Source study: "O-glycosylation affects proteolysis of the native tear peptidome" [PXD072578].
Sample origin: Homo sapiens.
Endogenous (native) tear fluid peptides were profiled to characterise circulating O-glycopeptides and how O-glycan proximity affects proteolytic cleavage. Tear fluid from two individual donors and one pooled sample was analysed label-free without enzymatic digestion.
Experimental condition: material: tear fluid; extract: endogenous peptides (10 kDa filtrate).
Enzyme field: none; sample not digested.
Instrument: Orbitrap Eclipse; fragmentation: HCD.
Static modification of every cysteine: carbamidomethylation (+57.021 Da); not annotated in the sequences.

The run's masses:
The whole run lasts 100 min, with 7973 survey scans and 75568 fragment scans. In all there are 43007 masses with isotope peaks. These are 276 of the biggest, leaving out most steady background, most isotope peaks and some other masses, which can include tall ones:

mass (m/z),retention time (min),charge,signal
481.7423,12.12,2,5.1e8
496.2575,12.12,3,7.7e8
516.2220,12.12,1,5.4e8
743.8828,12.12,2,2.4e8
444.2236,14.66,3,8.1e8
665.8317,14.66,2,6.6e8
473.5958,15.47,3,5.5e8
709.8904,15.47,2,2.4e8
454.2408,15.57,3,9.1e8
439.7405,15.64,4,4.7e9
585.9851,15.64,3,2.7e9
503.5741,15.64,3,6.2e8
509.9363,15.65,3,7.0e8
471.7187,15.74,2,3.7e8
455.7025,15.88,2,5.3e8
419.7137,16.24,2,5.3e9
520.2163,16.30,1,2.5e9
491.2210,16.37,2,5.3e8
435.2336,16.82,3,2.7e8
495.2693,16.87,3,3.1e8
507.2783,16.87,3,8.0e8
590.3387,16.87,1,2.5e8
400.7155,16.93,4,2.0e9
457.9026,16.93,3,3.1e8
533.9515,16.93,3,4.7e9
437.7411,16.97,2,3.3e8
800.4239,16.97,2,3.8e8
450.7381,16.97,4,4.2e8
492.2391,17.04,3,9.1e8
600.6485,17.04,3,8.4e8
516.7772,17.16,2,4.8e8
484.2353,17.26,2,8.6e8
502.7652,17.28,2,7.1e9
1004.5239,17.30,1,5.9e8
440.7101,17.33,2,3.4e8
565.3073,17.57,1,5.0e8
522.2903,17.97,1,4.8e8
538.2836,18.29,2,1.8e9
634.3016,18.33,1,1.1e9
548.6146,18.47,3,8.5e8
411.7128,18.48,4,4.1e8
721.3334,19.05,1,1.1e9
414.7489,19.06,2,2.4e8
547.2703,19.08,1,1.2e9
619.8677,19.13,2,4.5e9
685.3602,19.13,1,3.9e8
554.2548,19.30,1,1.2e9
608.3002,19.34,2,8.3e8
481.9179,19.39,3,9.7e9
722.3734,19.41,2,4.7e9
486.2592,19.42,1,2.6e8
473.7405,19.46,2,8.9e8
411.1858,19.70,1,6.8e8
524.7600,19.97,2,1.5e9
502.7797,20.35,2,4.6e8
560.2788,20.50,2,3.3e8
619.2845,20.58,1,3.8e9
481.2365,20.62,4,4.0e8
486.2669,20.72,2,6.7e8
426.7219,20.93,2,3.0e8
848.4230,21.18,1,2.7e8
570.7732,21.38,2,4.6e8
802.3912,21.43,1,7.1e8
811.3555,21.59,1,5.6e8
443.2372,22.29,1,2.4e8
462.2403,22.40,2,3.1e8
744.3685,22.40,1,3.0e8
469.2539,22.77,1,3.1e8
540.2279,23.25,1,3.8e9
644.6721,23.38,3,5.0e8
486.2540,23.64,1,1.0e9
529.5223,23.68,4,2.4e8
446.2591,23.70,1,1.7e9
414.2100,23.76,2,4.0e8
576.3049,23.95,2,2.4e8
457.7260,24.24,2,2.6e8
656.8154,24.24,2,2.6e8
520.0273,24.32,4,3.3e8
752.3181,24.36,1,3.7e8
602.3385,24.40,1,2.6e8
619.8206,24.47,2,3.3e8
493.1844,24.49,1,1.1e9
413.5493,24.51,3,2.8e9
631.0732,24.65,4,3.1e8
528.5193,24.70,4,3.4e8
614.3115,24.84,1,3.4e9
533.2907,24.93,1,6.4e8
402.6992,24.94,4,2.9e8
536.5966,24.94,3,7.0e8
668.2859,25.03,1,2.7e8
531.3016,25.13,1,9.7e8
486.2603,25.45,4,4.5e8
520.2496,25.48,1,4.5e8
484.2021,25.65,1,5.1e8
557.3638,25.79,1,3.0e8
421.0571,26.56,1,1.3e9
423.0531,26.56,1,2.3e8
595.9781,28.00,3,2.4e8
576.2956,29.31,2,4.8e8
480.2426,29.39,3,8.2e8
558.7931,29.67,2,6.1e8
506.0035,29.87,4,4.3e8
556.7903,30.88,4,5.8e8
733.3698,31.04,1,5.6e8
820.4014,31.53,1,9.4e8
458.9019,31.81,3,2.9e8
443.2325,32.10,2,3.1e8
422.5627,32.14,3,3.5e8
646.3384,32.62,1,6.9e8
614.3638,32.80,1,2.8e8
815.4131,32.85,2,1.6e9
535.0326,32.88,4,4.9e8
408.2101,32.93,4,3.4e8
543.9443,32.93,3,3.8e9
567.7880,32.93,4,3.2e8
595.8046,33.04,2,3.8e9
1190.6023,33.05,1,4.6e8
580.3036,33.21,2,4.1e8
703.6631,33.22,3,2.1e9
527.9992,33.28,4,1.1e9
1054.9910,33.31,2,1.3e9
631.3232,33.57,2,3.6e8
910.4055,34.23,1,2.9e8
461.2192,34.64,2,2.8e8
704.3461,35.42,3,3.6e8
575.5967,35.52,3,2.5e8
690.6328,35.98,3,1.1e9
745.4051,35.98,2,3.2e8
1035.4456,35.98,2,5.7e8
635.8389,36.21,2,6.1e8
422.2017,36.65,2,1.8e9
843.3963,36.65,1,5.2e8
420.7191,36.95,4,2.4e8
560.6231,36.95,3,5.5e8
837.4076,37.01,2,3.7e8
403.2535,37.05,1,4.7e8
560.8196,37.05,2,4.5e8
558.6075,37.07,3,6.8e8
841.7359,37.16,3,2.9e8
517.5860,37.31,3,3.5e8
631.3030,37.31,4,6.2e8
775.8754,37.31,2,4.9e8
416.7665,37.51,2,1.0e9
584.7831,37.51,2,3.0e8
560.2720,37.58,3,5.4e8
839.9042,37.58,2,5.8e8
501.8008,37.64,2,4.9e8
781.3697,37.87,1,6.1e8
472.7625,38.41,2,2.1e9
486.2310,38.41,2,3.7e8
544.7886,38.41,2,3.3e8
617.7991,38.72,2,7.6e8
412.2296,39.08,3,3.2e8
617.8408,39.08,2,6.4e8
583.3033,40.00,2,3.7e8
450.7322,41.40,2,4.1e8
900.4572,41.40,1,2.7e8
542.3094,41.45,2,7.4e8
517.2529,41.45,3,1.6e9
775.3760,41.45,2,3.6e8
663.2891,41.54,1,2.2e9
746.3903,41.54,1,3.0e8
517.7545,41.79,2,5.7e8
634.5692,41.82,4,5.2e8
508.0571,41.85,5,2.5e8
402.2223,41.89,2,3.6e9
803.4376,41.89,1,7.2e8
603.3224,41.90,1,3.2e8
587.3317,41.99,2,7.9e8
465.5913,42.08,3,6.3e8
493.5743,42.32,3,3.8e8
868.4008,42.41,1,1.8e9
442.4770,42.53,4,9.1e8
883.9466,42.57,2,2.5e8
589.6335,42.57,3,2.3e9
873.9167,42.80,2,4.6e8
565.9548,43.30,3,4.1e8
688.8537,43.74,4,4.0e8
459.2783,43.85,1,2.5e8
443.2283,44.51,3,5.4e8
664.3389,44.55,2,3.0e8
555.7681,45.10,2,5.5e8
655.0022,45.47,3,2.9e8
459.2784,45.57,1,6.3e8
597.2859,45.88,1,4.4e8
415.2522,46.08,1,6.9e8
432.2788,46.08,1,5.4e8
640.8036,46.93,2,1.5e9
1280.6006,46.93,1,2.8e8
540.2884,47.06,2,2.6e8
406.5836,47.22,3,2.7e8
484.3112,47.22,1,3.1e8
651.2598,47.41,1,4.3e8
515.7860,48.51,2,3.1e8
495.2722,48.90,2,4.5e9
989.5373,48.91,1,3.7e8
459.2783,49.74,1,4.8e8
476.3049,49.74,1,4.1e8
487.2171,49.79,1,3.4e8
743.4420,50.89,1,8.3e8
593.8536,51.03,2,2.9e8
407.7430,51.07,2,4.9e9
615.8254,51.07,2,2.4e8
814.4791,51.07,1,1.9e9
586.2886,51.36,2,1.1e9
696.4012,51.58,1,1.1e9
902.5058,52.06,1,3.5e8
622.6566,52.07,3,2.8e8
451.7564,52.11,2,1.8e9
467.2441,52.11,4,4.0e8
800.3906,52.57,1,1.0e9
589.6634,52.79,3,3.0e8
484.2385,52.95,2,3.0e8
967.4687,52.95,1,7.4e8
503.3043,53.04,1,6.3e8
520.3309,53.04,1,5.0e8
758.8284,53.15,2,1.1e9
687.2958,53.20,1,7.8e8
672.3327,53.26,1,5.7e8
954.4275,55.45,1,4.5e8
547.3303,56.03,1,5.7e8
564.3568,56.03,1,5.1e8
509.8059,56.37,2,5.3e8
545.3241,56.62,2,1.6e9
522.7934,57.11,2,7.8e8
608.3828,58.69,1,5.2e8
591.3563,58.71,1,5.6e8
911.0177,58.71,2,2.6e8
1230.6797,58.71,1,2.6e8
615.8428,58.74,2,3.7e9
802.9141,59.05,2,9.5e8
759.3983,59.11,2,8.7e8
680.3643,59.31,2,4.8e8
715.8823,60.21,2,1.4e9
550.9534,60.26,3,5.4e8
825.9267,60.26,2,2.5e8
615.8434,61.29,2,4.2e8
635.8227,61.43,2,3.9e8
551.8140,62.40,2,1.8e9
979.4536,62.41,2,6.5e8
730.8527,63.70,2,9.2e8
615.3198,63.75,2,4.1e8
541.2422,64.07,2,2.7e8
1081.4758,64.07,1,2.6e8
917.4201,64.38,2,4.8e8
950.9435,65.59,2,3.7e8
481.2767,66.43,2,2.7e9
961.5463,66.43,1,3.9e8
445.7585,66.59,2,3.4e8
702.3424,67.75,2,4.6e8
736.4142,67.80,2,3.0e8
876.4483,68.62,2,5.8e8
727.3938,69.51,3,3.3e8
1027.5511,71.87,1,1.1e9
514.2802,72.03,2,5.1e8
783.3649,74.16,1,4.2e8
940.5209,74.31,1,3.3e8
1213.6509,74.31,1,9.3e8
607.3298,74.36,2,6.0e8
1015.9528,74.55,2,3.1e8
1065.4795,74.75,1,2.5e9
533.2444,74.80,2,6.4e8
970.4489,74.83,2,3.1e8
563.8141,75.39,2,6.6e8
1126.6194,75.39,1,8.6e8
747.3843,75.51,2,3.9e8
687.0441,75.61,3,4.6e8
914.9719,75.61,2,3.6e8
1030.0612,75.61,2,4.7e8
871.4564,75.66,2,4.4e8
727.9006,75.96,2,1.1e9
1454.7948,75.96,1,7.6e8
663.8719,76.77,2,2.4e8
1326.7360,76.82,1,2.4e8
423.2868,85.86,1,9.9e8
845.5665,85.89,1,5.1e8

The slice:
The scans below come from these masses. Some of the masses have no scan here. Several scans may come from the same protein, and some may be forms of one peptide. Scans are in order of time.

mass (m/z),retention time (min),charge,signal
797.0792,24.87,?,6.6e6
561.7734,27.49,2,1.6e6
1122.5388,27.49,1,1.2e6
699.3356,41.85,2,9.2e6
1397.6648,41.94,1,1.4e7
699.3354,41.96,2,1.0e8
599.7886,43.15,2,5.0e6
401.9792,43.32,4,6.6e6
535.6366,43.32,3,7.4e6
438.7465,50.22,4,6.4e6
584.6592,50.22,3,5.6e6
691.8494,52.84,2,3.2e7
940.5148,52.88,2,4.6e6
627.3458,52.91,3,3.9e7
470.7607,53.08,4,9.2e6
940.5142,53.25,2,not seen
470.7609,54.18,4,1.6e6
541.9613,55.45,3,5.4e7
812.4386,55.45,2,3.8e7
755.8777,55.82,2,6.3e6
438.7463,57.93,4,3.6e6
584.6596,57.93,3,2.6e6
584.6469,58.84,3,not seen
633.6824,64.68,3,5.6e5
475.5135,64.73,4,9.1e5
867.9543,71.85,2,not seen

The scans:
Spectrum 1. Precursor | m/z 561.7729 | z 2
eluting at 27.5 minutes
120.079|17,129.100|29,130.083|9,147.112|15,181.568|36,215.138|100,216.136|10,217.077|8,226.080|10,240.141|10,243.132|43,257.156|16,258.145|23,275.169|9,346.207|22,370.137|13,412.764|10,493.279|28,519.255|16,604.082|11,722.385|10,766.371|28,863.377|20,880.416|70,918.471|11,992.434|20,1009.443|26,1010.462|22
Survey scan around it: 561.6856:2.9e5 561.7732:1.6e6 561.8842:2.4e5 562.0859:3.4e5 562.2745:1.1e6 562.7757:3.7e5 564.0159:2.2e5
Assigned peaks:
* 215.138 = a2
* 880.416 = y8
* 243.132 = b2
* 129.100 = y1-H2O
* 493.279 = y4
* 766.371 = y7
* 1009.443 = y9
* 258.145 = y2-NH3
* 346.207 = y3
* 863.377 = y8-NH3
* 992.434 = y9-NH3
* 120.079 = immonium F
* 147.112 = y1
* 275.169 = y2
* 130.083 = y1-NH3
Ranking:
#1 IENGSEFAQK	near certain

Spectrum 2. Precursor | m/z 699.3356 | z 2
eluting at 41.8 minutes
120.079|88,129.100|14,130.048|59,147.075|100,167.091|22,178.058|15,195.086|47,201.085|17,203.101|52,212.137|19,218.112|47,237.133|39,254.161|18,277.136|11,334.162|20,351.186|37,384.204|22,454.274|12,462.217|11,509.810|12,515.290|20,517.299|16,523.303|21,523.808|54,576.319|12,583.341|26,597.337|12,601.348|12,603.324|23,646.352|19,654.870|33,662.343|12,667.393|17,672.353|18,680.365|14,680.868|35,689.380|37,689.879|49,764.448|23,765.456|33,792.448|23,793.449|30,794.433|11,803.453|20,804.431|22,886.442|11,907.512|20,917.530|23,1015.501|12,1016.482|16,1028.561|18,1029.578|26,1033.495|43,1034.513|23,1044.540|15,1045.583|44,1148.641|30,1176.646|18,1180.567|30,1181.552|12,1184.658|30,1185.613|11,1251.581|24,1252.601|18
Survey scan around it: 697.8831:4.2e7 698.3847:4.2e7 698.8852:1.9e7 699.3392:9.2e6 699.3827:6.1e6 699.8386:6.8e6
Assigned peaks:
* 147.075 = y1
* 120.079 = immonium F
* 130.048 = y1-NH3
* 218.112 = y2
* 1033.495 = b9
* 1180.567 = b10
* 1251.581 = b11
* 646.352 = b5
* 201.085 = y2-NH3
* 1016.482 = b9-NH3
* 1015.501 = b9-H2O
* 886.442 = b8-H2O
Ranking:
#1 KQFIENGSEFAQ	very likely

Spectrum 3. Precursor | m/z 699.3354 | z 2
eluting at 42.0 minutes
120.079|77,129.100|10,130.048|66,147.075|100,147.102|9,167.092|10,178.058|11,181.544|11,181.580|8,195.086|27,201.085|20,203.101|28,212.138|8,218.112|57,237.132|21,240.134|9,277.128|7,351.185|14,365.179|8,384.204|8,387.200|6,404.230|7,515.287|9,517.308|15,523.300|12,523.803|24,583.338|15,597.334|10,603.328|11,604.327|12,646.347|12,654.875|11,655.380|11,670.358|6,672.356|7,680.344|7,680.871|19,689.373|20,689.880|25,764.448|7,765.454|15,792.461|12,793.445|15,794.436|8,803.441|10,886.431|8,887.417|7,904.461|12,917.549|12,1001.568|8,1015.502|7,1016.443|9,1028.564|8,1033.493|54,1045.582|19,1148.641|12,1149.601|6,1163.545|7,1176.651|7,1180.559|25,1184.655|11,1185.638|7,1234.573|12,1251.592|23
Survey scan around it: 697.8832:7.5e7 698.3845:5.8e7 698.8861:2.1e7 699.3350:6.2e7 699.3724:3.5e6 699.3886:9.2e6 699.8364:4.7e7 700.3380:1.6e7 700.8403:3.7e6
Same precursor as scan 2 and at about the same time. Shared peaks include scan 2's b5, b9, b10, b11, y1 and y2.
Assigned peaks:
* 147.075 = y1
* 120.079 = immonium F
* 130.048 = y1-NH3
* 218.112 = y2
* 1033.493 = b9
* 1180.559 = b10
* 1251.592 = b11
* 201.085 = y2-NH3
* 517.308 = b4
* 646.347 = b5
* 904.461 = b8
* 1234.573 = b11-NH3
* 1016.443 = b9-NH3
* 240.134 = b2-NH3
* 365.179 = y3
* 886.431 = b8-H2O
* 1015.502 = b9-H2O
* 1163.545 = b10-NH3
* 887.417 = b8-NH3
* 404.230 = b3
* 387.200 = b3-NH3
Ranking:
#1 KQFIENGSEFAQ	near certain

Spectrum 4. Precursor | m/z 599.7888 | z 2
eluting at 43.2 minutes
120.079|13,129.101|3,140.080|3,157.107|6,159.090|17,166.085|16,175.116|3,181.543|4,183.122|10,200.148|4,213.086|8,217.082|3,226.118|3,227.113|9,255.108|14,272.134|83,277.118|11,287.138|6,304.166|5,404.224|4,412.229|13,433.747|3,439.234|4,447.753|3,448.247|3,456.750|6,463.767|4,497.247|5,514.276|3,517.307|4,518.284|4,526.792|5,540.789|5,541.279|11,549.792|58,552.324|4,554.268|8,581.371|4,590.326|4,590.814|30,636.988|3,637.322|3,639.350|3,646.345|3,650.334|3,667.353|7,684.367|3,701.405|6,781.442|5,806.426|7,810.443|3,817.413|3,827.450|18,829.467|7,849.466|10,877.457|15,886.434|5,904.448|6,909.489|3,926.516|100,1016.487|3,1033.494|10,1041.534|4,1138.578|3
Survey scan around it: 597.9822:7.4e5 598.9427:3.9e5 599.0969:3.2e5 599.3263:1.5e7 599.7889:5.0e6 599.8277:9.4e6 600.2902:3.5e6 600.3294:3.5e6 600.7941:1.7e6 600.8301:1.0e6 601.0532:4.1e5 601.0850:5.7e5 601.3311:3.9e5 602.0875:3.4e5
Against scan 3, the neutral mass is about 199.09 Da lighter. Recurring here: scan 3's b3, b4, b5, b8 and b9. Shifted by that mass: scan 3's y3 to 166.085 (y1 here).
Assigned peaks:
* 166.085 = y1
* 120.079 = immonium F
* 277.118 = y2-H2O
* 1033.494 = b9
* 904.448 = b8
* 886.434 = b8-H2O
* 517.307 = b4
* 404.224 = b3
* 646.345 = b5
* 817.413 = b7
Ranking:
#1 KQFIENGSEF	very likely

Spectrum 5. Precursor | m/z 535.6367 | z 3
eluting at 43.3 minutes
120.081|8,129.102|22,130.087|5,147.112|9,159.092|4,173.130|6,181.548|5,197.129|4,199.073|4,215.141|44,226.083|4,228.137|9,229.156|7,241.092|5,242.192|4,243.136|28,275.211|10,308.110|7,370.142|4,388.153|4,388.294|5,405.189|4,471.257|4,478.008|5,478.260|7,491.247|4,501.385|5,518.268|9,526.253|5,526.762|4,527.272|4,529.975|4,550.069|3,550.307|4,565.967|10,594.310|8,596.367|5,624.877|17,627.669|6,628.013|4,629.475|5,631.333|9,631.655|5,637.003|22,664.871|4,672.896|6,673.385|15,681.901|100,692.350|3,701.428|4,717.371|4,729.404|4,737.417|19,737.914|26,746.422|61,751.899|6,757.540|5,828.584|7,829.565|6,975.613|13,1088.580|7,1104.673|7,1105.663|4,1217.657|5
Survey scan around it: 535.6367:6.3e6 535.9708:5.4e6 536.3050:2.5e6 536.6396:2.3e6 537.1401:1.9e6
Against scan 1, the neutral mass is about 482.36 Da heavier. The peaks in common include that scan's b2 and y1. Shifted by that mass: that scan's y2 to 757.540 (y6 here).
Assigned peaks:
* 681.901 = y12++
* 746.422 = y13++
* 215.141 = a2
* 243.136 = b2
* 737.914 = y13-NH3++
* 129.102 = y1-H2O
* 737.417 = y13-H2O++
* 624.877 = y11++
* 673.385 = y12-NH3++
* 275.211 = y2
* 147.112 = y1
* 120.081 = immonium F
* 828.584 = y7
* 1104.673 = y9
* 672.896 = y12-H2O++
* 501.385 = y4
* 596.367 = y10++
* 757.540 = y6
* 388.294 = y3
* 629.475 = y5
* 130.087 = y1-NH3
* 529.975 = precursor-NH3+++
* 388.153 = int ENGS
Ranking:
#1 IENGSEFAQKLLKK	near certain

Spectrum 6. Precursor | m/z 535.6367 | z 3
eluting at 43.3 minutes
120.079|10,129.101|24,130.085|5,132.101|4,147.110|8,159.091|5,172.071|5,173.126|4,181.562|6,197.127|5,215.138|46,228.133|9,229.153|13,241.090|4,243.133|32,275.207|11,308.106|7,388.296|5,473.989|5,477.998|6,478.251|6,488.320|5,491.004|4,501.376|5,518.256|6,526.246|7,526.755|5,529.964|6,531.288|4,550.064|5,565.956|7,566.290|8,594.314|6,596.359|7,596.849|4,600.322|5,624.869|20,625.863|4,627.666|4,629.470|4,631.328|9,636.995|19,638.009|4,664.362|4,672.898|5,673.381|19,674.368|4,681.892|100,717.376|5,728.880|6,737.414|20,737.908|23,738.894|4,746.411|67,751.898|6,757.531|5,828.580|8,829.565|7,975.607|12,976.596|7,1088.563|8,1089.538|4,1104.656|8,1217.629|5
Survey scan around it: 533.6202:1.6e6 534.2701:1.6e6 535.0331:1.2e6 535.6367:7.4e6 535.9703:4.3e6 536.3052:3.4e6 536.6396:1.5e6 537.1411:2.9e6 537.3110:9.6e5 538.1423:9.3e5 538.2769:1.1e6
The same precursor as scan 5 and at about the same time. Recurring here: that scan's y3, y4, y5, y6, y10++, y11++, y12++ and y13++.
Assigned peaks:
* 681.892 = y12++
* 746.411 = y13++
* 215.138 = a2
* 243.133 = b2
* 129.101 = y1-H2O
* 737.908 = y13-NH3++
* 624.869 = y11++
* 737.414 = y13-H2O++
* 673.381 = y12-NH3++
* 275.207 = y2
* 120.079 = immonium F
* 147.110 = y1
* 596.359 = y10++
* 529.964 = precursor-NH3+++
* 488.320 = y8++
* 130.085 = y1-NH3
* 1217.629 = b11
* 501.376 = y4
* 757.531 = y6
* 388.296 = y3
* 172.071 = int NG
* 629.470 = y5
Ranking:
#1 IENGSEFAQKLLKK	near certain

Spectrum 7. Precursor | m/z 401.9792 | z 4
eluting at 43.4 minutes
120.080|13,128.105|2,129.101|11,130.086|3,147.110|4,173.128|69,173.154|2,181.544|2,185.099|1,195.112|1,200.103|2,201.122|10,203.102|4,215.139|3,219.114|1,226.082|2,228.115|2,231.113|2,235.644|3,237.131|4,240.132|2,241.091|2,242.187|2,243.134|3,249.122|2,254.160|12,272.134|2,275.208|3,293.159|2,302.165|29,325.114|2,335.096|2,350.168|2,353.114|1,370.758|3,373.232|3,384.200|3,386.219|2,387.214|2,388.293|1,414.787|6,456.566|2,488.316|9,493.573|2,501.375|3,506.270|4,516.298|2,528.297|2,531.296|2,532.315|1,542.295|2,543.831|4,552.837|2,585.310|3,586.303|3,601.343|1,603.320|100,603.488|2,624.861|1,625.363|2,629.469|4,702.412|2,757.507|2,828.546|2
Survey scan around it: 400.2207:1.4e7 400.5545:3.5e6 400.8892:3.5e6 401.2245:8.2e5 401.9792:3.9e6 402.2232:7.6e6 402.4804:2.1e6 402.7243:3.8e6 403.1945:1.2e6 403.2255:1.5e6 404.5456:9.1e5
The same neutral mass as scan 5, in a different charge state and at about the same time. Recurring here: scan 5's b2, y1, y2, y3, y4 and y5.
Assigned peaks:
* 120.080 = immonium F
* 129.101 = y1-H2O
* 488.316 = y8++
* 414.787 = y7++
* 629.469 = y5
* 543.831 = y9-H2O++
* 147.110 = y1
* 243.134 = b2
* 215.139 = a2
* 501.375 = y4
* 370.758 = y6-NH3++
* 275.208 = y2
* 130.086 = y1-NH3
* 552.837 = y9++
* 625.363 = y11++ isotope
* 624.861 = y11++
* 388.293 = y3
Ranking:
#1 IENGSEFAQKLLKK	near certain

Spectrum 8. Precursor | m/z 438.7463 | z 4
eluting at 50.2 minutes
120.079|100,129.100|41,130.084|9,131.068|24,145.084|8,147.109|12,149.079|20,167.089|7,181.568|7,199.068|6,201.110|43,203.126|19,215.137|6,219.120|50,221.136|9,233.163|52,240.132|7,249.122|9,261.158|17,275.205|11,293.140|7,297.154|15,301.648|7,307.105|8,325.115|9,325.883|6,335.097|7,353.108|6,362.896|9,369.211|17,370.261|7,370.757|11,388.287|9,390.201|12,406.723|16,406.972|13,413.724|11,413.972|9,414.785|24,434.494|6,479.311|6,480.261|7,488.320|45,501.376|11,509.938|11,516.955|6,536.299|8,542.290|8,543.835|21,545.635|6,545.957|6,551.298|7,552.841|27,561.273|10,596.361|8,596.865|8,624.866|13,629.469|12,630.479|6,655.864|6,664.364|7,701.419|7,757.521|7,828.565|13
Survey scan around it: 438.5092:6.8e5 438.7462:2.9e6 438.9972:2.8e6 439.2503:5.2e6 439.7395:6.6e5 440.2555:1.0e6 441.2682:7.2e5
Compared with scan 5, this peptide measures about 147.07 Da heavier. The peaks in common include that scan's y2, y3, y4, y5, y7, y10++ and y11++. Shifted by that mass: that scan's b2 to 390.201 (b3 here).
Assigned peaks:
* 120.079 = immonium F
* 233.163 = a2
* 488.320 = y8++
* 129.100 = y1-H2O
* 552.841 = y9++
* 414.785 = y7++
* 543.835 = y9-H2O++
* 261.158 = b2
* 624.866 = y11++
* 828.565 = y7
* 390.201 = b3
* 629.469 = y5
* 370.757 = y6-NH3++
* 275.205 = y2
* 501.376 = y4
* 561.273 = b5
* 130.084 = y1-NH3
* 388.287 = y3
* 596.865 = y10++ isotope
* 596.361 = y10++
* 757.521 = y6
* 325.883 = y8+++
* 434.494 = precursor-NH3++++
Ranking:
#1 FIENGSEFAQKLLKK	near certain

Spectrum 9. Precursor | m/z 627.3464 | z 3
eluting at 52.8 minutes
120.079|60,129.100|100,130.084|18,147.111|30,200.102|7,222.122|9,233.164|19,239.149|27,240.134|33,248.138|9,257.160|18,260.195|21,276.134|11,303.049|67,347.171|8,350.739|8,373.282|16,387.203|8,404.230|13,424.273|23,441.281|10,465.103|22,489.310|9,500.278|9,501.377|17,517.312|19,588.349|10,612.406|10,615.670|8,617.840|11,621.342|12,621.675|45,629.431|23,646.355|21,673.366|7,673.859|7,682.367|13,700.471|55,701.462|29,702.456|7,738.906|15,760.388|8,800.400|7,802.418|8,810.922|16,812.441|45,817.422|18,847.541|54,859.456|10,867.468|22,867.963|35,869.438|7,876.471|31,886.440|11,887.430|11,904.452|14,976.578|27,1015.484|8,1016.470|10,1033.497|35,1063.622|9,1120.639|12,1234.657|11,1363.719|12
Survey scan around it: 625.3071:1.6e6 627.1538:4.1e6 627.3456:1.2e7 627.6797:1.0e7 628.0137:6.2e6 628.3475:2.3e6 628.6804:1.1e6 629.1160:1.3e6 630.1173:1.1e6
Relative to scan 2, this peptide measures about 482.36 Da heavier. Recurring here: that scan's b5 and b9. Moved by the same mass: that scan's y1 to 629.431 (y5 here), y2 to 700.471 (y6 here).
Assigned peaks:
* 129.100 = y1-H2O
* 120.079 = b2-H2O++
* 700.471 = y6
* 847.541 = y7
* 621.675 = precursor-NH3+++
* 812.441 = y14++
* 1033.497 = b9
* 867.963 = y15-NH3++
* 240.134 = b2-NH3
* 876.471 = y15++
* 147.111 = y1
* 976.578 = y8
* 239.149 = b2-H2O
* 424.273 = y7++
* 629.431 = y5
* 867.468 = b15++
* 260.195 = y2
* 646.355 = b5
* 517.312 = b4
* 130.084 = y1-NH3
* 257.160 = b2
* 817.422 = b7
* 501.377 = y4
* 810.922 = b14++
* 373.282 = y3
* 738.906 = y13++
* 904.452 = b8
* 404.230 = b3
* 682.367 = y12++
* 1363.719 = y12
* 621.342 = precursor-H2O+++
* 1120.639 = y10
* 886.440 = b8-H2O
* 1234.657 = y11
* 887.430 = b8-NH3
* 276.134 = int QF
* 617.840 = y11++
* 612.406 = y5-NH3
* 441.281 = int AQKL
* 1016.470 = b9-NH3
* 1063.622 = y9
* 248.138 = int QF-CO
* 500.278 = b4-NH3
* 347.171 = int FAQ
* 802.418 = b14-NH3++
* 1015.484 = b9-H2O
* 350.739 = y6++
* 387.203 = b3-NH3
* 760.388 = b6
* 673.366 = y12-H2O++
* 673.859 = y12-NH3++
* 200.102 = int AQ
* 800.400 = b7-NH3
Ranking:
#1 KQFIENGSEFAQKLLK	near certain

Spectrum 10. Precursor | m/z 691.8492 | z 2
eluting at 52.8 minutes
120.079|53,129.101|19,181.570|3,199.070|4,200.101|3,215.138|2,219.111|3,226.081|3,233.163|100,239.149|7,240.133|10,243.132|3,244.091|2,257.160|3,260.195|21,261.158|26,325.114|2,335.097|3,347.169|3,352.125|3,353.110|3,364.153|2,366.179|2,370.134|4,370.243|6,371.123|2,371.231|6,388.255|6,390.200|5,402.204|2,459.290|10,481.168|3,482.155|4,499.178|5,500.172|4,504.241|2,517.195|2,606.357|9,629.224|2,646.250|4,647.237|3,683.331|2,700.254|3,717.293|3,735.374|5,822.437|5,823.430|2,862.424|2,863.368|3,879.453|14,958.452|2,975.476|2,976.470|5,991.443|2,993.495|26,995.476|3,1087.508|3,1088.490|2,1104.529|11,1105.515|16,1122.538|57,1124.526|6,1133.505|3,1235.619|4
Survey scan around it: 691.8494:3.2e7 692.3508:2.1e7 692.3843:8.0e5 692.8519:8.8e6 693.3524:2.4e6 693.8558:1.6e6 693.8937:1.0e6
Against scan 8, this peptide measures about 369.27 Da lighter. The peaks in common include scan 8's b2 and b3. Shifted by that mass: that scan's y5 to 260.195 (y2 here), y6 to 388.255 (y3 here), y7 to 459.290 (y4 here).
Assigned peaks:
* 233.163 = a2
* 1122.538 = y10
* 120.079 = immonium F
* 261.158 = b2
* 993.495 = y9
* 260.195 = y2
* 1105.515 = y10-NH3
* 879.453 = y8
* 1104.529 = y10-H2O
* 459.290 = y4
* 606.357 = y5
* 371.231 = y3-NH3
* 370.243 = y3-H2O
* 388.255 = y3
* 390.200 = b3
* 822.437 = y7
* 976.470 = y9-NH3
* 1235.619 = y11
* 347.169 = int FAQ
* 257.160 = int QK
* 226.081 = int EN-H2O
* 200.101 = int AQ
* 243.132 = int IE
* 219.111 = int FA
* 215.138 = int IE-CO
* 862.424 = y8-NH3
* 975.476 = y9-H2O
* 504.241 = b4
* 244.091 = int EN
* 683.331 = precursor-NH3++
Ranking:
#1 FIENGSEFAQKL	near certain

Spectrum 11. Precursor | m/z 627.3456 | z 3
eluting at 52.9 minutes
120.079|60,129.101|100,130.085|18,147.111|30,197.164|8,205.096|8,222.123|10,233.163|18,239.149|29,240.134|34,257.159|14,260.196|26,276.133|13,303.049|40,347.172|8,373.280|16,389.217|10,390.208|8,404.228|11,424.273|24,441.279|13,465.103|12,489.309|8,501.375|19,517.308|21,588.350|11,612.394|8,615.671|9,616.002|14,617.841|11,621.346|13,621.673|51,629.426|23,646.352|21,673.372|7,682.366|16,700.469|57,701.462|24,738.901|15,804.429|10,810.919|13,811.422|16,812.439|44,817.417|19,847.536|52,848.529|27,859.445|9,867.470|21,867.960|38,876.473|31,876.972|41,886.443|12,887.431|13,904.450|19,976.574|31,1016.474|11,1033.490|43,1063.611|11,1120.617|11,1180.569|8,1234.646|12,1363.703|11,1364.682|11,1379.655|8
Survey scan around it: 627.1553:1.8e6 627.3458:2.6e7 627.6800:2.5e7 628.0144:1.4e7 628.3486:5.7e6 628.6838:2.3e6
The same precursor as scan 9 and at about the same time. Recurring here: that scan's y9, y10, y11++, y12, y12++, y13++, y14++ and y15++.
Assigned peaks:
* 129.101 = y1-H2O
* 120.079 = b2-H2O++
* 700.469 = y6
* 847.536 = y7
* 621.673 = precursor-NH3+++
* 812.439 = y14++
* 1033.490 = b9
* 876.972 = y15++ isotope
* 867.960 = y15-NH3++
* 240.134 = b2-NH3
* 876.473 = y15++
* 976.574 = y8
* 147.111 = y1
* 239.149 = b2-H2O
* 260.196 = y2
* 424.273 = y7++
* 629.426 = y5
* 867.470 = b15++
* 517.308 = b4
* 646.352 = b5
* 501.375 = y4
* 817.417 = b7
* 904.450 = b8
* 130.085 = y1-NH3
* 373.280 = y3
* 682.366 = y12++
* 811.422 = b14++ isotope
* 738.901 = y13++
* 257.159 = b2
* 276.133 = int QF
* 810.919 = b14++
* 441.279 = int AQKL
* 621.346 = precursor-H2O+++
* 887.431 = b8-NH3
* 886.443 = b8-H2O
* 617.841 = y11++
* 1363.703 = y12
* 1016.474 = b9-NH3
* 404.228 = b3
* 1120.617 = y10
* 1063.611 = y9
* 389.217 = int QFI
* 1180.569 = b10
* 347.172 = int FAQ
* 1379.655 = b12
Ranking:
#1 KQFIENGSEFAQKLLK	near certain

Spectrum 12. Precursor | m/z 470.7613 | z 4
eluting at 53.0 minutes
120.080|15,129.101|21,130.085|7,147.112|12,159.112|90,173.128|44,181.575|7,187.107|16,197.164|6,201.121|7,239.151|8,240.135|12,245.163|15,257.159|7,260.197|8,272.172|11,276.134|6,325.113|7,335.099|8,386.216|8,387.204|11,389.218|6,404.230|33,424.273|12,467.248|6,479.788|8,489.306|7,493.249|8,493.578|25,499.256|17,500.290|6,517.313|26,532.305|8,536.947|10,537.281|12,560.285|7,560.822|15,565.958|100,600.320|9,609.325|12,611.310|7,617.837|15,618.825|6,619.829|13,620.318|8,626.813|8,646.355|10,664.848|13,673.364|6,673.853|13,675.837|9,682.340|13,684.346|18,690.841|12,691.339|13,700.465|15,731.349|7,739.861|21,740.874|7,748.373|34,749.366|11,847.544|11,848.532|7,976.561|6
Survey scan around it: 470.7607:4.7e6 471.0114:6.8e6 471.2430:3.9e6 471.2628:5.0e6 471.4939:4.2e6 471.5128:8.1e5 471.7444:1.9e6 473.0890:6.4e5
Same neutral mass as scan 11, in a different charge state and at about the same time. Shared peaks include scan 11's b4, b5, y1, y2, y6, y7, y7++ and y11++.
Assigned peaks:
* 404.230 = b3
* 517.313 = b4
* 129.101 = y1-H2O
* 617.837 = y11++
* 700.465 = y6
* 120.080 = b2-H2O++
* 560.822 = y10++
* 673.853 = y12-NH3++
* 147.112 = y1
* 424.273 = y7++
* 240.135 = b2-NH3
* 609.325 = y11-NH3++
* 847.544 = y7
* 387.204 = b3-NH3
* 646.355 = b5
* 239.151 = b2-H2O
* 532.305 = y9++
* 386.216 = b3-H2O
* 260.197 = y2
* 479.788 = y8-H2O++
* 130.085 = y1-NH3
* 257.159 = b2
* 673.364 = y12-H2O++
* 500.290 = b4-NH3
* 389.218 = int QFI
Ranking:
#1 KQFIENGSEFAQKLLK	near certain

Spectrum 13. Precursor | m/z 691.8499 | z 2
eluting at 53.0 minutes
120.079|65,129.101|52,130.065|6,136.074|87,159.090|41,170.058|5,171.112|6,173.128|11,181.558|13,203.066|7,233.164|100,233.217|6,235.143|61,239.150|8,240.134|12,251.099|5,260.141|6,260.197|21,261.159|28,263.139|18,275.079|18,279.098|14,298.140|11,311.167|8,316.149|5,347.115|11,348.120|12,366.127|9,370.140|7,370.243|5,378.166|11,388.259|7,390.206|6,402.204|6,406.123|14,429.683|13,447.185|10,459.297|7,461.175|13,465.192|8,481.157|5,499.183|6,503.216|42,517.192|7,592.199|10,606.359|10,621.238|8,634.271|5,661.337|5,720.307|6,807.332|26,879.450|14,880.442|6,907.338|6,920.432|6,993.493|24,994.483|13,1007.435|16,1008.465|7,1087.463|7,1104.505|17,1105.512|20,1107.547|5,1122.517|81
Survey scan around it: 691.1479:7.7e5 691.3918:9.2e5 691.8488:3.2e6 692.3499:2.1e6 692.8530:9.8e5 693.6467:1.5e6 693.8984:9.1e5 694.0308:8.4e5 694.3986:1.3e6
Same precursor as scan 10 and at about the same time. Shared peaks include scan 10's b2, b3, y2, y3, y4, y5, y8 and y9.
Assigned peaks:
* 233.164 = a2
* 120.079 = immonium F
* 261.159 = b2
* 993.493 = y9
* 260.197 = y2
* 1105.512 = b10-H2O
* 879.450 = y8
* 606.359 = y5
* 459.297 = y4
* 388.259 = y3
* 390.206 = b3
* 370.243 = y3-H2O
Ranking:
#1 FIENGSEFAQKL	near certain

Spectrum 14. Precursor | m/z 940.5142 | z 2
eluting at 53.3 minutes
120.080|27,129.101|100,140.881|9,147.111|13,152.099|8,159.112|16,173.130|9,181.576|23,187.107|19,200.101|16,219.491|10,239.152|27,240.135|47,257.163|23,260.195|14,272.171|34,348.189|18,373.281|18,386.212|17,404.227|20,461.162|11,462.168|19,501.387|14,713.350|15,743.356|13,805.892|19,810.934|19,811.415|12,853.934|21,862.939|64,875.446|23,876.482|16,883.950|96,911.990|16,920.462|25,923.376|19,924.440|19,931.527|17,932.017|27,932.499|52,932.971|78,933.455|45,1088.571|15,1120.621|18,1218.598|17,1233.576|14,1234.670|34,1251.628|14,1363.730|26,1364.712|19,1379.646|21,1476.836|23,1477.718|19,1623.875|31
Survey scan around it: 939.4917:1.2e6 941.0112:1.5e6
Same neutral mass as scan 11, at another charge and at about the same time. Shared peaks include scan 11's b12, b14++, y1, y2, y3, y10, y12 and y15++.
Assigned peaks:
* 129.101 = y1-H2O
* 240.135 = b2-NH3
* 1234.670 = y11
* 1623.875 = y14
* 239.152 = b2-H2O
* 932.017 = precursor-NH3++
* 120.080 = immonium F
* 1363.730 = y12
* 257.163 = b2
* 1379.646 = b12
* 404.227 = b3
* 810.934 = b14++
* 373.281 = y3
* 1120.621 = y10
* 931.527 = precursor-H2O++
* 386.212 = b3-H2O
* 876.482 = y15++
* 260.195 = y2
* 1233.576 = b11-H2O
* 147.111 = y1
Ranking:
#1 KQFIENGSEFAQKLLK	near certain

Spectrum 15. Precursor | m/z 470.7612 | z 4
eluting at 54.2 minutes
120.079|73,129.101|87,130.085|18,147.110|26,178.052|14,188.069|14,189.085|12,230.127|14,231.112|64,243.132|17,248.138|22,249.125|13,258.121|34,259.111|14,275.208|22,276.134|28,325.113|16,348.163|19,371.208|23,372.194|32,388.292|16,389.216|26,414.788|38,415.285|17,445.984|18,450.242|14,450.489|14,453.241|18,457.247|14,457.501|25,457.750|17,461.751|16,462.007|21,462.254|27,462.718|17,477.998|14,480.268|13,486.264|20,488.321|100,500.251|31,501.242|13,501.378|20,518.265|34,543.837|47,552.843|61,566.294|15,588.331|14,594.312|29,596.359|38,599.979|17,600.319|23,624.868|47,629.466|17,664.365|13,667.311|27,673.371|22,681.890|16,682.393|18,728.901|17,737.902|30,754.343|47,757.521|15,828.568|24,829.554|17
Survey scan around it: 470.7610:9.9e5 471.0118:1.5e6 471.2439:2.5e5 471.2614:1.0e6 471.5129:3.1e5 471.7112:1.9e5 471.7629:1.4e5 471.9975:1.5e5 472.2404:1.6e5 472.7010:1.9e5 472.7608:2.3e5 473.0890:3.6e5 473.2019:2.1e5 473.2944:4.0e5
Compared with scan 8, this peptide measures about 128.06 Da heavier. Shared peaks include scan 8's y5, y6, y7, y7++, y8++, y9++, y10++ and y11++. Moved by the same mass: that scan's b2 to 389.216 (b3 here), b3 to 518.265 (b4 here).
Assigned peaks:
* 488.321 = y8++
* 129.101 = y1-H2O
* 120.079 = immonium F
* 552.843 = y9++
* 624.868 = y11++
* 543.837 = y9-H2O++
* 596.359 = y10++
* 414.788 = y7++
* 518.265 = b4
* 258.121 = b2-H2O
* 372.194 = b3-NH3
* 500.251 = b4-H2O
* 737.902 = y13-NH3++
* 276.134 = b2
* 147.110 = y1
* 389.216 = b3
* 828.568 = y7
* 371.208 = b3-H2O
* 248.138 = a2
* 275.208 = y2
* 673.371 = y12-NH3++
* 501.378 = y4
* 130.085 = y1-NH3
* 682.393 = y12++ isotope
* 629.466 = y5
* 243.132 = int IE
* 388.292 = y3
* 681.890 = y12++
* 757.521 = y6
* 259.111 = b2-NH3
Ranking:
#1 QFIENGSEFAQKLLKK	near certain

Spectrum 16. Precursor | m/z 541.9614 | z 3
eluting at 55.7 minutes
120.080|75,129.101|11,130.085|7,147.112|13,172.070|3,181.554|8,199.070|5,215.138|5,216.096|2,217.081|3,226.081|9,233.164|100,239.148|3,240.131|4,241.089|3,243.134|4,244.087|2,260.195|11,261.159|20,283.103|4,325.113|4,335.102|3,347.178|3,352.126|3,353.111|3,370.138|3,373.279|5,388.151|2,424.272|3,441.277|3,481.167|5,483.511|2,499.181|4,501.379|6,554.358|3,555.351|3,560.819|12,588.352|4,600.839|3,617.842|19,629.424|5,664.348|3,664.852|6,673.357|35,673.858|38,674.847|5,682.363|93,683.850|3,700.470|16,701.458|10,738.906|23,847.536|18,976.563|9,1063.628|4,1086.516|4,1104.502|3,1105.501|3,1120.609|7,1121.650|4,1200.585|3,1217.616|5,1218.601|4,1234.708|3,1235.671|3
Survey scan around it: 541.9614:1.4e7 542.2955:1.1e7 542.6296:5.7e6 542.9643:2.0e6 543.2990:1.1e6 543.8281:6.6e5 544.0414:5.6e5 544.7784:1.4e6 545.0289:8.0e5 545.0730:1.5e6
Against scan 8, the neutral mass is about 128.09 Da lighter. Recurring here: scan 8's b2. Moved by the same mass: that scan's y2 to 147.112 (y1 here), y3 to 260.195 (y2 here), y4 to 373.279 (y3 here), y5 to 501.379 (y4 here), y6 to 629.424 (y5 here).
Assigned peaks:
* 233.164 = a2
* 682.363 = y12++
* 120.080 = immonium F
* 673.858 = y12-NH3++
* 673.357 = y12-H2O++
* 738.906 = y13++
* 261.159 = b2
* 617.842 = y11++
* 847.536 = y7
* 700.470 = y6
* 147.112 = y1
* 560.819 = y10++
* 260.195 = y2
* 129.101 = y1-H2O
* 130.085 = y1-NH3
* 501.379 = y4
* 373.279 = y3
* 215.138 = int IE-CO
* 629.424 = y5
* 199.070 = int SE-H2O
* 243.134 = int IE
* 424.272 = y7++
* 172.070 = int NG
* 1105.501 = b10-H2O
* 217.081 = int SE
Ranking:
#1 FIENGSEFAQKLLK	near certain

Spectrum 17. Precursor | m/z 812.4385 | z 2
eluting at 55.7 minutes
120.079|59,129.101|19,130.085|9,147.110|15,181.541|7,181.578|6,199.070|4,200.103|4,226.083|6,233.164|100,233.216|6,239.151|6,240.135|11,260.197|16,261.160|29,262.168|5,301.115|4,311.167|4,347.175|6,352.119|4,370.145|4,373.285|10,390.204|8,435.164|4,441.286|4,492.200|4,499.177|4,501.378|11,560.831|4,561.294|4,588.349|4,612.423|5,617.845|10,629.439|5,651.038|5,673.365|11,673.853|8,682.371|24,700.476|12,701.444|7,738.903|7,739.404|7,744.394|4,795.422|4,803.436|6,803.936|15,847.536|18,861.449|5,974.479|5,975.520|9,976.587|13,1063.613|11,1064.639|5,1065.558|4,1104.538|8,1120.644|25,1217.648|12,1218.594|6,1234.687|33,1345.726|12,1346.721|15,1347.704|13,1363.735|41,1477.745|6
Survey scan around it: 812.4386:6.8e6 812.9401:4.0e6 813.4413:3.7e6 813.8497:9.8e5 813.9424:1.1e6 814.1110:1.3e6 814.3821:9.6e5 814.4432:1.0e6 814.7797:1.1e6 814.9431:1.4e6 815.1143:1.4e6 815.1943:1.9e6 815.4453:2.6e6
Same neutral mass as scan 16, at another charge and at about the same time. Shared peaks include that scan's y4, y5, y6, y7, y10++, y11++, y12++ and y13++.
Assigned peaks:
* 233.164 = a2
* 120.079 = immonium F
* 1363.735 = y12
* 1234.687 = y11
* 261.160 = b2
* 1120.644 = y10
* 682.371 = y12++
* 847.536 = y7
* 260.197 = y2
* 147.110 = y1
* 803.936 = precursor-NH3++
* 1346.721 = y12-NH3
* 976.587 = y8
* 700.476 = y6
* 1217.648 = y11-NH3
* 1345.726 = y12-H2O
* 673.365 = y12-H2O++
* 1063.613 = y9
* 501.378 = y4
* 617.845 = y11++
* 373.285 = y3
* 130.085 = y1-NH3
* 390.204 = b3
* 673.853 = b12-H2O++
* 739.404 = y13++ isotope
* 738.903 = y13++
* 347.175 = int FAQ
* 803.436 = precursor-H2O++
* 1477.745 = b13
* 629.439 = y5
* 200.103 = int AQ
* 301.115 = int ENG
* 560.831 = y10++
* 441.286 = int AQKL
Ranking:
#1 FIENGSEFAQKLLK	near certain

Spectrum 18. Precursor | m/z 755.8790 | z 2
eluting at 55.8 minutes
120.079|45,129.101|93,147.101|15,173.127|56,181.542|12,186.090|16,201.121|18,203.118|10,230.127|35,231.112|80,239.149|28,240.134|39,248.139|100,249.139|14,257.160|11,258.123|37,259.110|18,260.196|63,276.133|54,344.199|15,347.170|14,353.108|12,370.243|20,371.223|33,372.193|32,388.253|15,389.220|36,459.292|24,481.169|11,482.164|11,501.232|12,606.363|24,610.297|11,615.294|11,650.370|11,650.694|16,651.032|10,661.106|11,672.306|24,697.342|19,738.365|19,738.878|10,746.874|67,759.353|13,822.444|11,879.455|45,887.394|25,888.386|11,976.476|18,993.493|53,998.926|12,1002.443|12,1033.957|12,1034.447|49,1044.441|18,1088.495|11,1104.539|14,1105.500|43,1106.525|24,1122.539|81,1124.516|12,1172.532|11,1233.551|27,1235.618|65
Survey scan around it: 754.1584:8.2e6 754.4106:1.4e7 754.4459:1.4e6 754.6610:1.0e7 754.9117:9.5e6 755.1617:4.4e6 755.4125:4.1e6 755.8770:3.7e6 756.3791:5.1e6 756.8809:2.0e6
Against scan 13, the neutral mass is about 128.06 Da heavier. Shared peaks include that scan's y2, y3, y4, y5, y8 and y9. Moved by the same mass: that scan's b2 to 389.220 (b3 here).
Assigned peaks:
* 248.139 = a2
* 1122.539 = y10
* 746.874 = precursor-H2O++
* 1235.618 = y11
* 260.196 = y2
* 276.133 = b2
* 993.493 = y9
* 1034.447 = b9-H2O
* 879.455 = y8
* 120.079 = immonium F
* 1105.500 = b10-H2O
* 258.123 = b2-H2O
* 389.220 = b3
* 371.223 = y3-NH3
* 372.193 = b3-NH3
* 1233.551 = b11-H2O
* 887.394 = b8-H2O
* 606.363 = y5
* 459.292 = y4
* 672.306 = b6-NH3
* 370.243 = y3-H2O
* 976.476 = y9-NH3
* 259.110 = b2-NH3
* 388.253 = y3
* 1104.539 = y10-H2O
* 347.170 = int FAQ
* 501.232 = b4-NH3
* 888.386 = b8-NH3
* 257.160 = int QK
* 822.444 = y7
Ranking:
#1 QFIENGSEFAQKL	near certain

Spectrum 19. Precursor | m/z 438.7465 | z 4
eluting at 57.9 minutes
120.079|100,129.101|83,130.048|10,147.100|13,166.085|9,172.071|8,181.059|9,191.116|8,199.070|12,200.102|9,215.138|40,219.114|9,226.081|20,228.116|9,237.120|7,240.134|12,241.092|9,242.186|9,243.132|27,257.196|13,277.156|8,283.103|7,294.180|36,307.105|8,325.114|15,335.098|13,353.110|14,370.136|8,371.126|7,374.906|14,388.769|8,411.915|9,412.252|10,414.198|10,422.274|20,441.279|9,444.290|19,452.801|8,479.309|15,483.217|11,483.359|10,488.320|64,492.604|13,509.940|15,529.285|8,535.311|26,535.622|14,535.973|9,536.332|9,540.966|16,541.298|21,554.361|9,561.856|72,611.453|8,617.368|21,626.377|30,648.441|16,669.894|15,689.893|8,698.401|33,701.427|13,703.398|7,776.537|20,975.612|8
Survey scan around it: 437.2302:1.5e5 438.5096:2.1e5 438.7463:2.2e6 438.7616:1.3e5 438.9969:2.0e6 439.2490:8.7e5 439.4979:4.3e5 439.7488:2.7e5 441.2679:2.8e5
Against scan 5, this peptide measures about 147.07 Da heavier. Shared peaks include scan 5's b2. Shifted by that mass, divided by the ion's charge: that scan's y1 to 294.180 (y2 here), y2 to 422.274 (y3 here), y4 to 648.441 (y5 here), y5 to 776.537 (y6 here), y10++ to 669.894 (y11++ here).
Assigned peaks:
* 120.079 = immonium F
* 561.856 = y9++
* 488.320 = y8++
* 215.138 = a2
* 294.180 = y2
* 698.401 = y12++
* 626.377 = y10++
* 243.132 = b2
* 617.368 = y10-H2O++
* 776.537 = y6
* 422.274 = y3
* 444.290 = y7-NH3++
* 648.441 = y5
* 669.894 = y11++
* 374.906 = y9+++
* 257.196 = int KK
* 483.217 = b5-H2O
* 414.198 = b4
* 242.186 = int KL
* 200.102 = int AQ
* 219.114 = int FA
* 441.279 = int AQKL
* 166.085 = y1
* 689.893 = y12-NH3++
* 388.769 = y6++
* 172.071 = int NG
* 277.156 = y2-NH3
* 191.116 = int FA-CO
* 452.801 = y7++
Ranking:
#1 IENGSEFAQKLLKKF	near certain

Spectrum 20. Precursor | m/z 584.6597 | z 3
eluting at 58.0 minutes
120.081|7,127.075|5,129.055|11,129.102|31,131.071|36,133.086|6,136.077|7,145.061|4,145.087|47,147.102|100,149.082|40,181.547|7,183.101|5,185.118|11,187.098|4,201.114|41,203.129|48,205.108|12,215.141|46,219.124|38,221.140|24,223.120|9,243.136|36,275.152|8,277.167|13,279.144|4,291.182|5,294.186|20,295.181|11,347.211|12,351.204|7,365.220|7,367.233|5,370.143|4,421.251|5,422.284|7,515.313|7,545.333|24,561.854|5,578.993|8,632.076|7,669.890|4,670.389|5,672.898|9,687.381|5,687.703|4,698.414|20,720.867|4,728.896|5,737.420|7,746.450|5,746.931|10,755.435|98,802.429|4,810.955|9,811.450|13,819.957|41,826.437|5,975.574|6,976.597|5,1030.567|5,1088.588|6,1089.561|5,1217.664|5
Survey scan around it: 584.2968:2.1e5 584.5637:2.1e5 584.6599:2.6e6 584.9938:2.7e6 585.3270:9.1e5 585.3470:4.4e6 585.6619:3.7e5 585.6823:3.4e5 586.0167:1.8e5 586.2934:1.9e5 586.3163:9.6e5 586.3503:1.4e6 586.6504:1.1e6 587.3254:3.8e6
The same neutral mass as scan 19, at another charge and at about the same time. The peaks in common include scan 19's b2, y2, y3, y9++ and y12++.
Assigned peaks:
* 755.435 = y13++
* 203.129 = y3-NH3++
* 215.141 = a2
* 819.957 = y14++
* 243.136 = b2
* 294.186 = y2
* 698.414 = y12++
* 811.450 = y14-NH3++
* 746.931 = y13-NH3++
* 810.955 = y14-H2O++
* 578.993 = precursor-NH3+++
* 422.284 = y3
* 120.081 = immonium F
* 561.854 = y9++
Ranking:
#1 IENGSEFAQKLLKKF	near certain

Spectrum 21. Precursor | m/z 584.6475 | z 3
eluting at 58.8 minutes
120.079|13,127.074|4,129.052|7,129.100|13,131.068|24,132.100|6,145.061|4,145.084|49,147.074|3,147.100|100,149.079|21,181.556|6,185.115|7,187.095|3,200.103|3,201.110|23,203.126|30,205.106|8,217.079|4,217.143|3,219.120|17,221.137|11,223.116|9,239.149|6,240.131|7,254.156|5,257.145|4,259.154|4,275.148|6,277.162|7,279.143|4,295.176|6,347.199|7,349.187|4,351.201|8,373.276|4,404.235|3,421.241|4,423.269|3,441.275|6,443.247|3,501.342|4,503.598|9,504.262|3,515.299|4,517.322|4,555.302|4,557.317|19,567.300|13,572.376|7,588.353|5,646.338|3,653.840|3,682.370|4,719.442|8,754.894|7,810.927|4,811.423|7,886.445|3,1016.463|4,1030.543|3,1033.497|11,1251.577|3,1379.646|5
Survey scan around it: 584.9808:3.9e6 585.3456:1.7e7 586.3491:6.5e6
Compared with scan 14, this peptide measures about 128.09 Da lighter. Recurring here: that scan's b3, b12 and b14++. Moved by the same mass: scan 14's y2 to 132.100 (y1 here).
Assigned peaks:
* 120.079 = b2-H2O++
* 1033.497 = b9
* 719.442 = y6
* 572.376 = y5
* 811.423 = b14++ isotope
* 240.131 = b2-NH3
* 239.149 = b2-H2O
* 132.100 = y1
* 1379.646 = b12
* 517.322 = b4
* 373.276 = y3
* 810.927 = b14++
* 501.342 = y4
* 1016.463 = b9-NH3
* 1251.577 = b11
* 886.445 = b8-H2O
* 404.235 = b3
Ranking:
#1 KQFIENGSEFAQKLL	near certain

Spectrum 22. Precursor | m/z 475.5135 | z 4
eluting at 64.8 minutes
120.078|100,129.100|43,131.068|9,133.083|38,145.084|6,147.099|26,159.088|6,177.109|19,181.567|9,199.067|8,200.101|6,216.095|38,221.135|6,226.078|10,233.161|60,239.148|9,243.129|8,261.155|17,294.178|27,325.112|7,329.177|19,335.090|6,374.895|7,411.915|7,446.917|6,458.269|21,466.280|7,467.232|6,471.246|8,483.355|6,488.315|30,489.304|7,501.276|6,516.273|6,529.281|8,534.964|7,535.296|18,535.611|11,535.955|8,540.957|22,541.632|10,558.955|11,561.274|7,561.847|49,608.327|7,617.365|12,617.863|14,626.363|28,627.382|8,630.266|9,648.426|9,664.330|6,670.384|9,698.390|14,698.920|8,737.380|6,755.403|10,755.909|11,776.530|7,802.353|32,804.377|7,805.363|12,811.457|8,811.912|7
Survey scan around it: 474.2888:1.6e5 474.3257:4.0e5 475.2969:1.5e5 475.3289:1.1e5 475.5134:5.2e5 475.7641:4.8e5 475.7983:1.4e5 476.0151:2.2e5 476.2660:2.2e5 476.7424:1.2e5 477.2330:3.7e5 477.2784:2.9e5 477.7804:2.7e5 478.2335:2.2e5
Relative to scan 19, this peptide measures about 147.07 Da heavier. The peaks in common include that scan's y2, y5, y6, y8++, y9++, y10++ and y12++.
Assigned peaks:
* 120.078 = immonium F
* 233.161 = a2
* 561.847 = y9++
* 488.315 = y8++
* 626.363 = y10++
* 294.178 = y2
* 261.155 = b2
* 698.390 = y12++
* 617.863 = y10-NH3++
* 617.365 = y10-H2O++
* 755.909 = y13++ isotope
* 755.403 = y13++
* 648.426 = y5
* 471.246 = precursor-NH3++++
* 535.955 = b14+++
* 776.530 = y6
* 374.895 = y9+++
* 483.355 = int KLLK
* 446.917 = y11+++
Ranking:
#1 FIENGSEFAQKLLKKF	very likely

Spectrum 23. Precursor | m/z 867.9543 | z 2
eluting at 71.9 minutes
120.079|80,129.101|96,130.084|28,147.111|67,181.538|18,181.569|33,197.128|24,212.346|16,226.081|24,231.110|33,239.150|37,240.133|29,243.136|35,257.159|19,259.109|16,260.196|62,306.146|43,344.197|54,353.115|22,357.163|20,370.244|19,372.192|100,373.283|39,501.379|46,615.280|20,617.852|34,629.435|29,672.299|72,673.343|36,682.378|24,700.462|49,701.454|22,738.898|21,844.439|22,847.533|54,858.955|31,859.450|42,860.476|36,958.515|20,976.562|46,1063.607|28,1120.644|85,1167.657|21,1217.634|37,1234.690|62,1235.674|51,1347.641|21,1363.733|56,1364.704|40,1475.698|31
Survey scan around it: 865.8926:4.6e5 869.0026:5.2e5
Against scan 17, this peptide measures about 111.03 Da heavier. Recurring here: that scan's y7, y9, y10, y11, y11++, y12, y12++ and y13++. Shifted by that mass: scan 17's b2 to 372.192 (b3 here).
Assigned peaks:
* 372.192 = b3
* 129.101 = y1-H2O
* 1120.644 = y10
* 120.079 = immonium F
* 672.299 = b6
* 147.111 = y1
* 260.196 = y2
* 1234.690 = y11
* 1363.733 = y12
* 344.197 = a3
* 847.533 = y7
* 700.462 = y6
* 501.379 = y4
* 859.450 = precursor-NH3++
* 373.283 = y3
* 1217.634 = y11-NH3
* 243.136 = int IE
* 617.852 = y11++
* 231.110 = a2
* 1475.698 = b13
* 858.955 = precursor-H2O++
* 629.435 = y5
* 1063.607 = y9
* 130.084 = y1-NH3
* 682.378 = y12++
* 738.898 = y13++
* 615.280 = b5
* 370.244 = int QKL
* 257.159 = int QK
* 259.109 = b2
Ranking:
#1 [Gln->pyro-Glu]-QFIENGSEFAQKLLK	near certain

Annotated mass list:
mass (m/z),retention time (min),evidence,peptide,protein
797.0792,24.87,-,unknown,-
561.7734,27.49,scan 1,IENGSEFAQK,LACRT
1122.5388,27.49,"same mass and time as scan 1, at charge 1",IENGSEFAQK,LACRT
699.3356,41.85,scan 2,KQFIENGSEFAQ,LACRT
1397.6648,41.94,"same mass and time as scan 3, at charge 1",KQFIENGSEFAQ,LACRT
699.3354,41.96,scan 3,KQFIENGSEFAQ,LACRT
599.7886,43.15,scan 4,KQFIENGSEF,LACRT
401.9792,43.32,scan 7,IENGSEFAQKLLKK,LACRT
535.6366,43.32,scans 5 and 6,IENGSEFAQKLLKK,LACRT
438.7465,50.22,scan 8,FIENGSEFAQKLLKK,LACRT
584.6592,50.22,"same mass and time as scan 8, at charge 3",FIENGSEFAQKLLKK,LACRT
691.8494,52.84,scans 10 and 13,FIENGSEFAQKL,LACRT
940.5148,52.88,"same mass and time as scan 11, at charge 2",KQFIENGSEFAQKLLK,LACRT
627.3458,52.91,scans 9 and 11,KQFIENGSEFAQKLLK,LACRT
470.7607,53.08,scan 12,KQFIENGSEFAQKLLK,LACRT
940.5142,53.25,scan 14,KQFIENGSEFAQKLLK,LACRT
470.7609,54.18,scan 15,QFIENGSEFAQKLLKK,LACRT
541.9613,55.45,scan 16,FIENGSEFAQKLLK,LACRT
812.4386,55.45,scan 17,FIENGSEFAQKLLK,LACRT
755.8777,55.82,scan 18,QFIENGSEFAQKL,LACRT
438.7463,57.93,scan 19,IENGSEFAQKLLKKF,LACRT
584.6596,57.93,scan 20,IENGSEFAQKLLKKF,LACRT
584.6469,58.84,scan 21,KQFIENGSEFAQKLL,LACRT
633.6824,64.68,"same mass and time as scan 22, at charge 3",FIENGSEFAQKLLKKF,LACRT
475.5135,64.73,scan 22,FIENGSEFAQKLLKKF,LACRT
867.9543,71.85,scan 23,[Gln->pyro-Glu]-QFIENGSEFAQKLLK,LACRT

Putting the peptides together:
- Scans 1, 2, 3, 4, 5, 6, 7, 8, 9, 10, 11, 12, 13, 14, 15, 16, 17, 18, 19, 20, 21, 22 and 23: 14 peptides of Extracellular glycoprotein lacritin (LACRT, Q9GZZ8). These scans cover residues 114-131 of its 138 residues.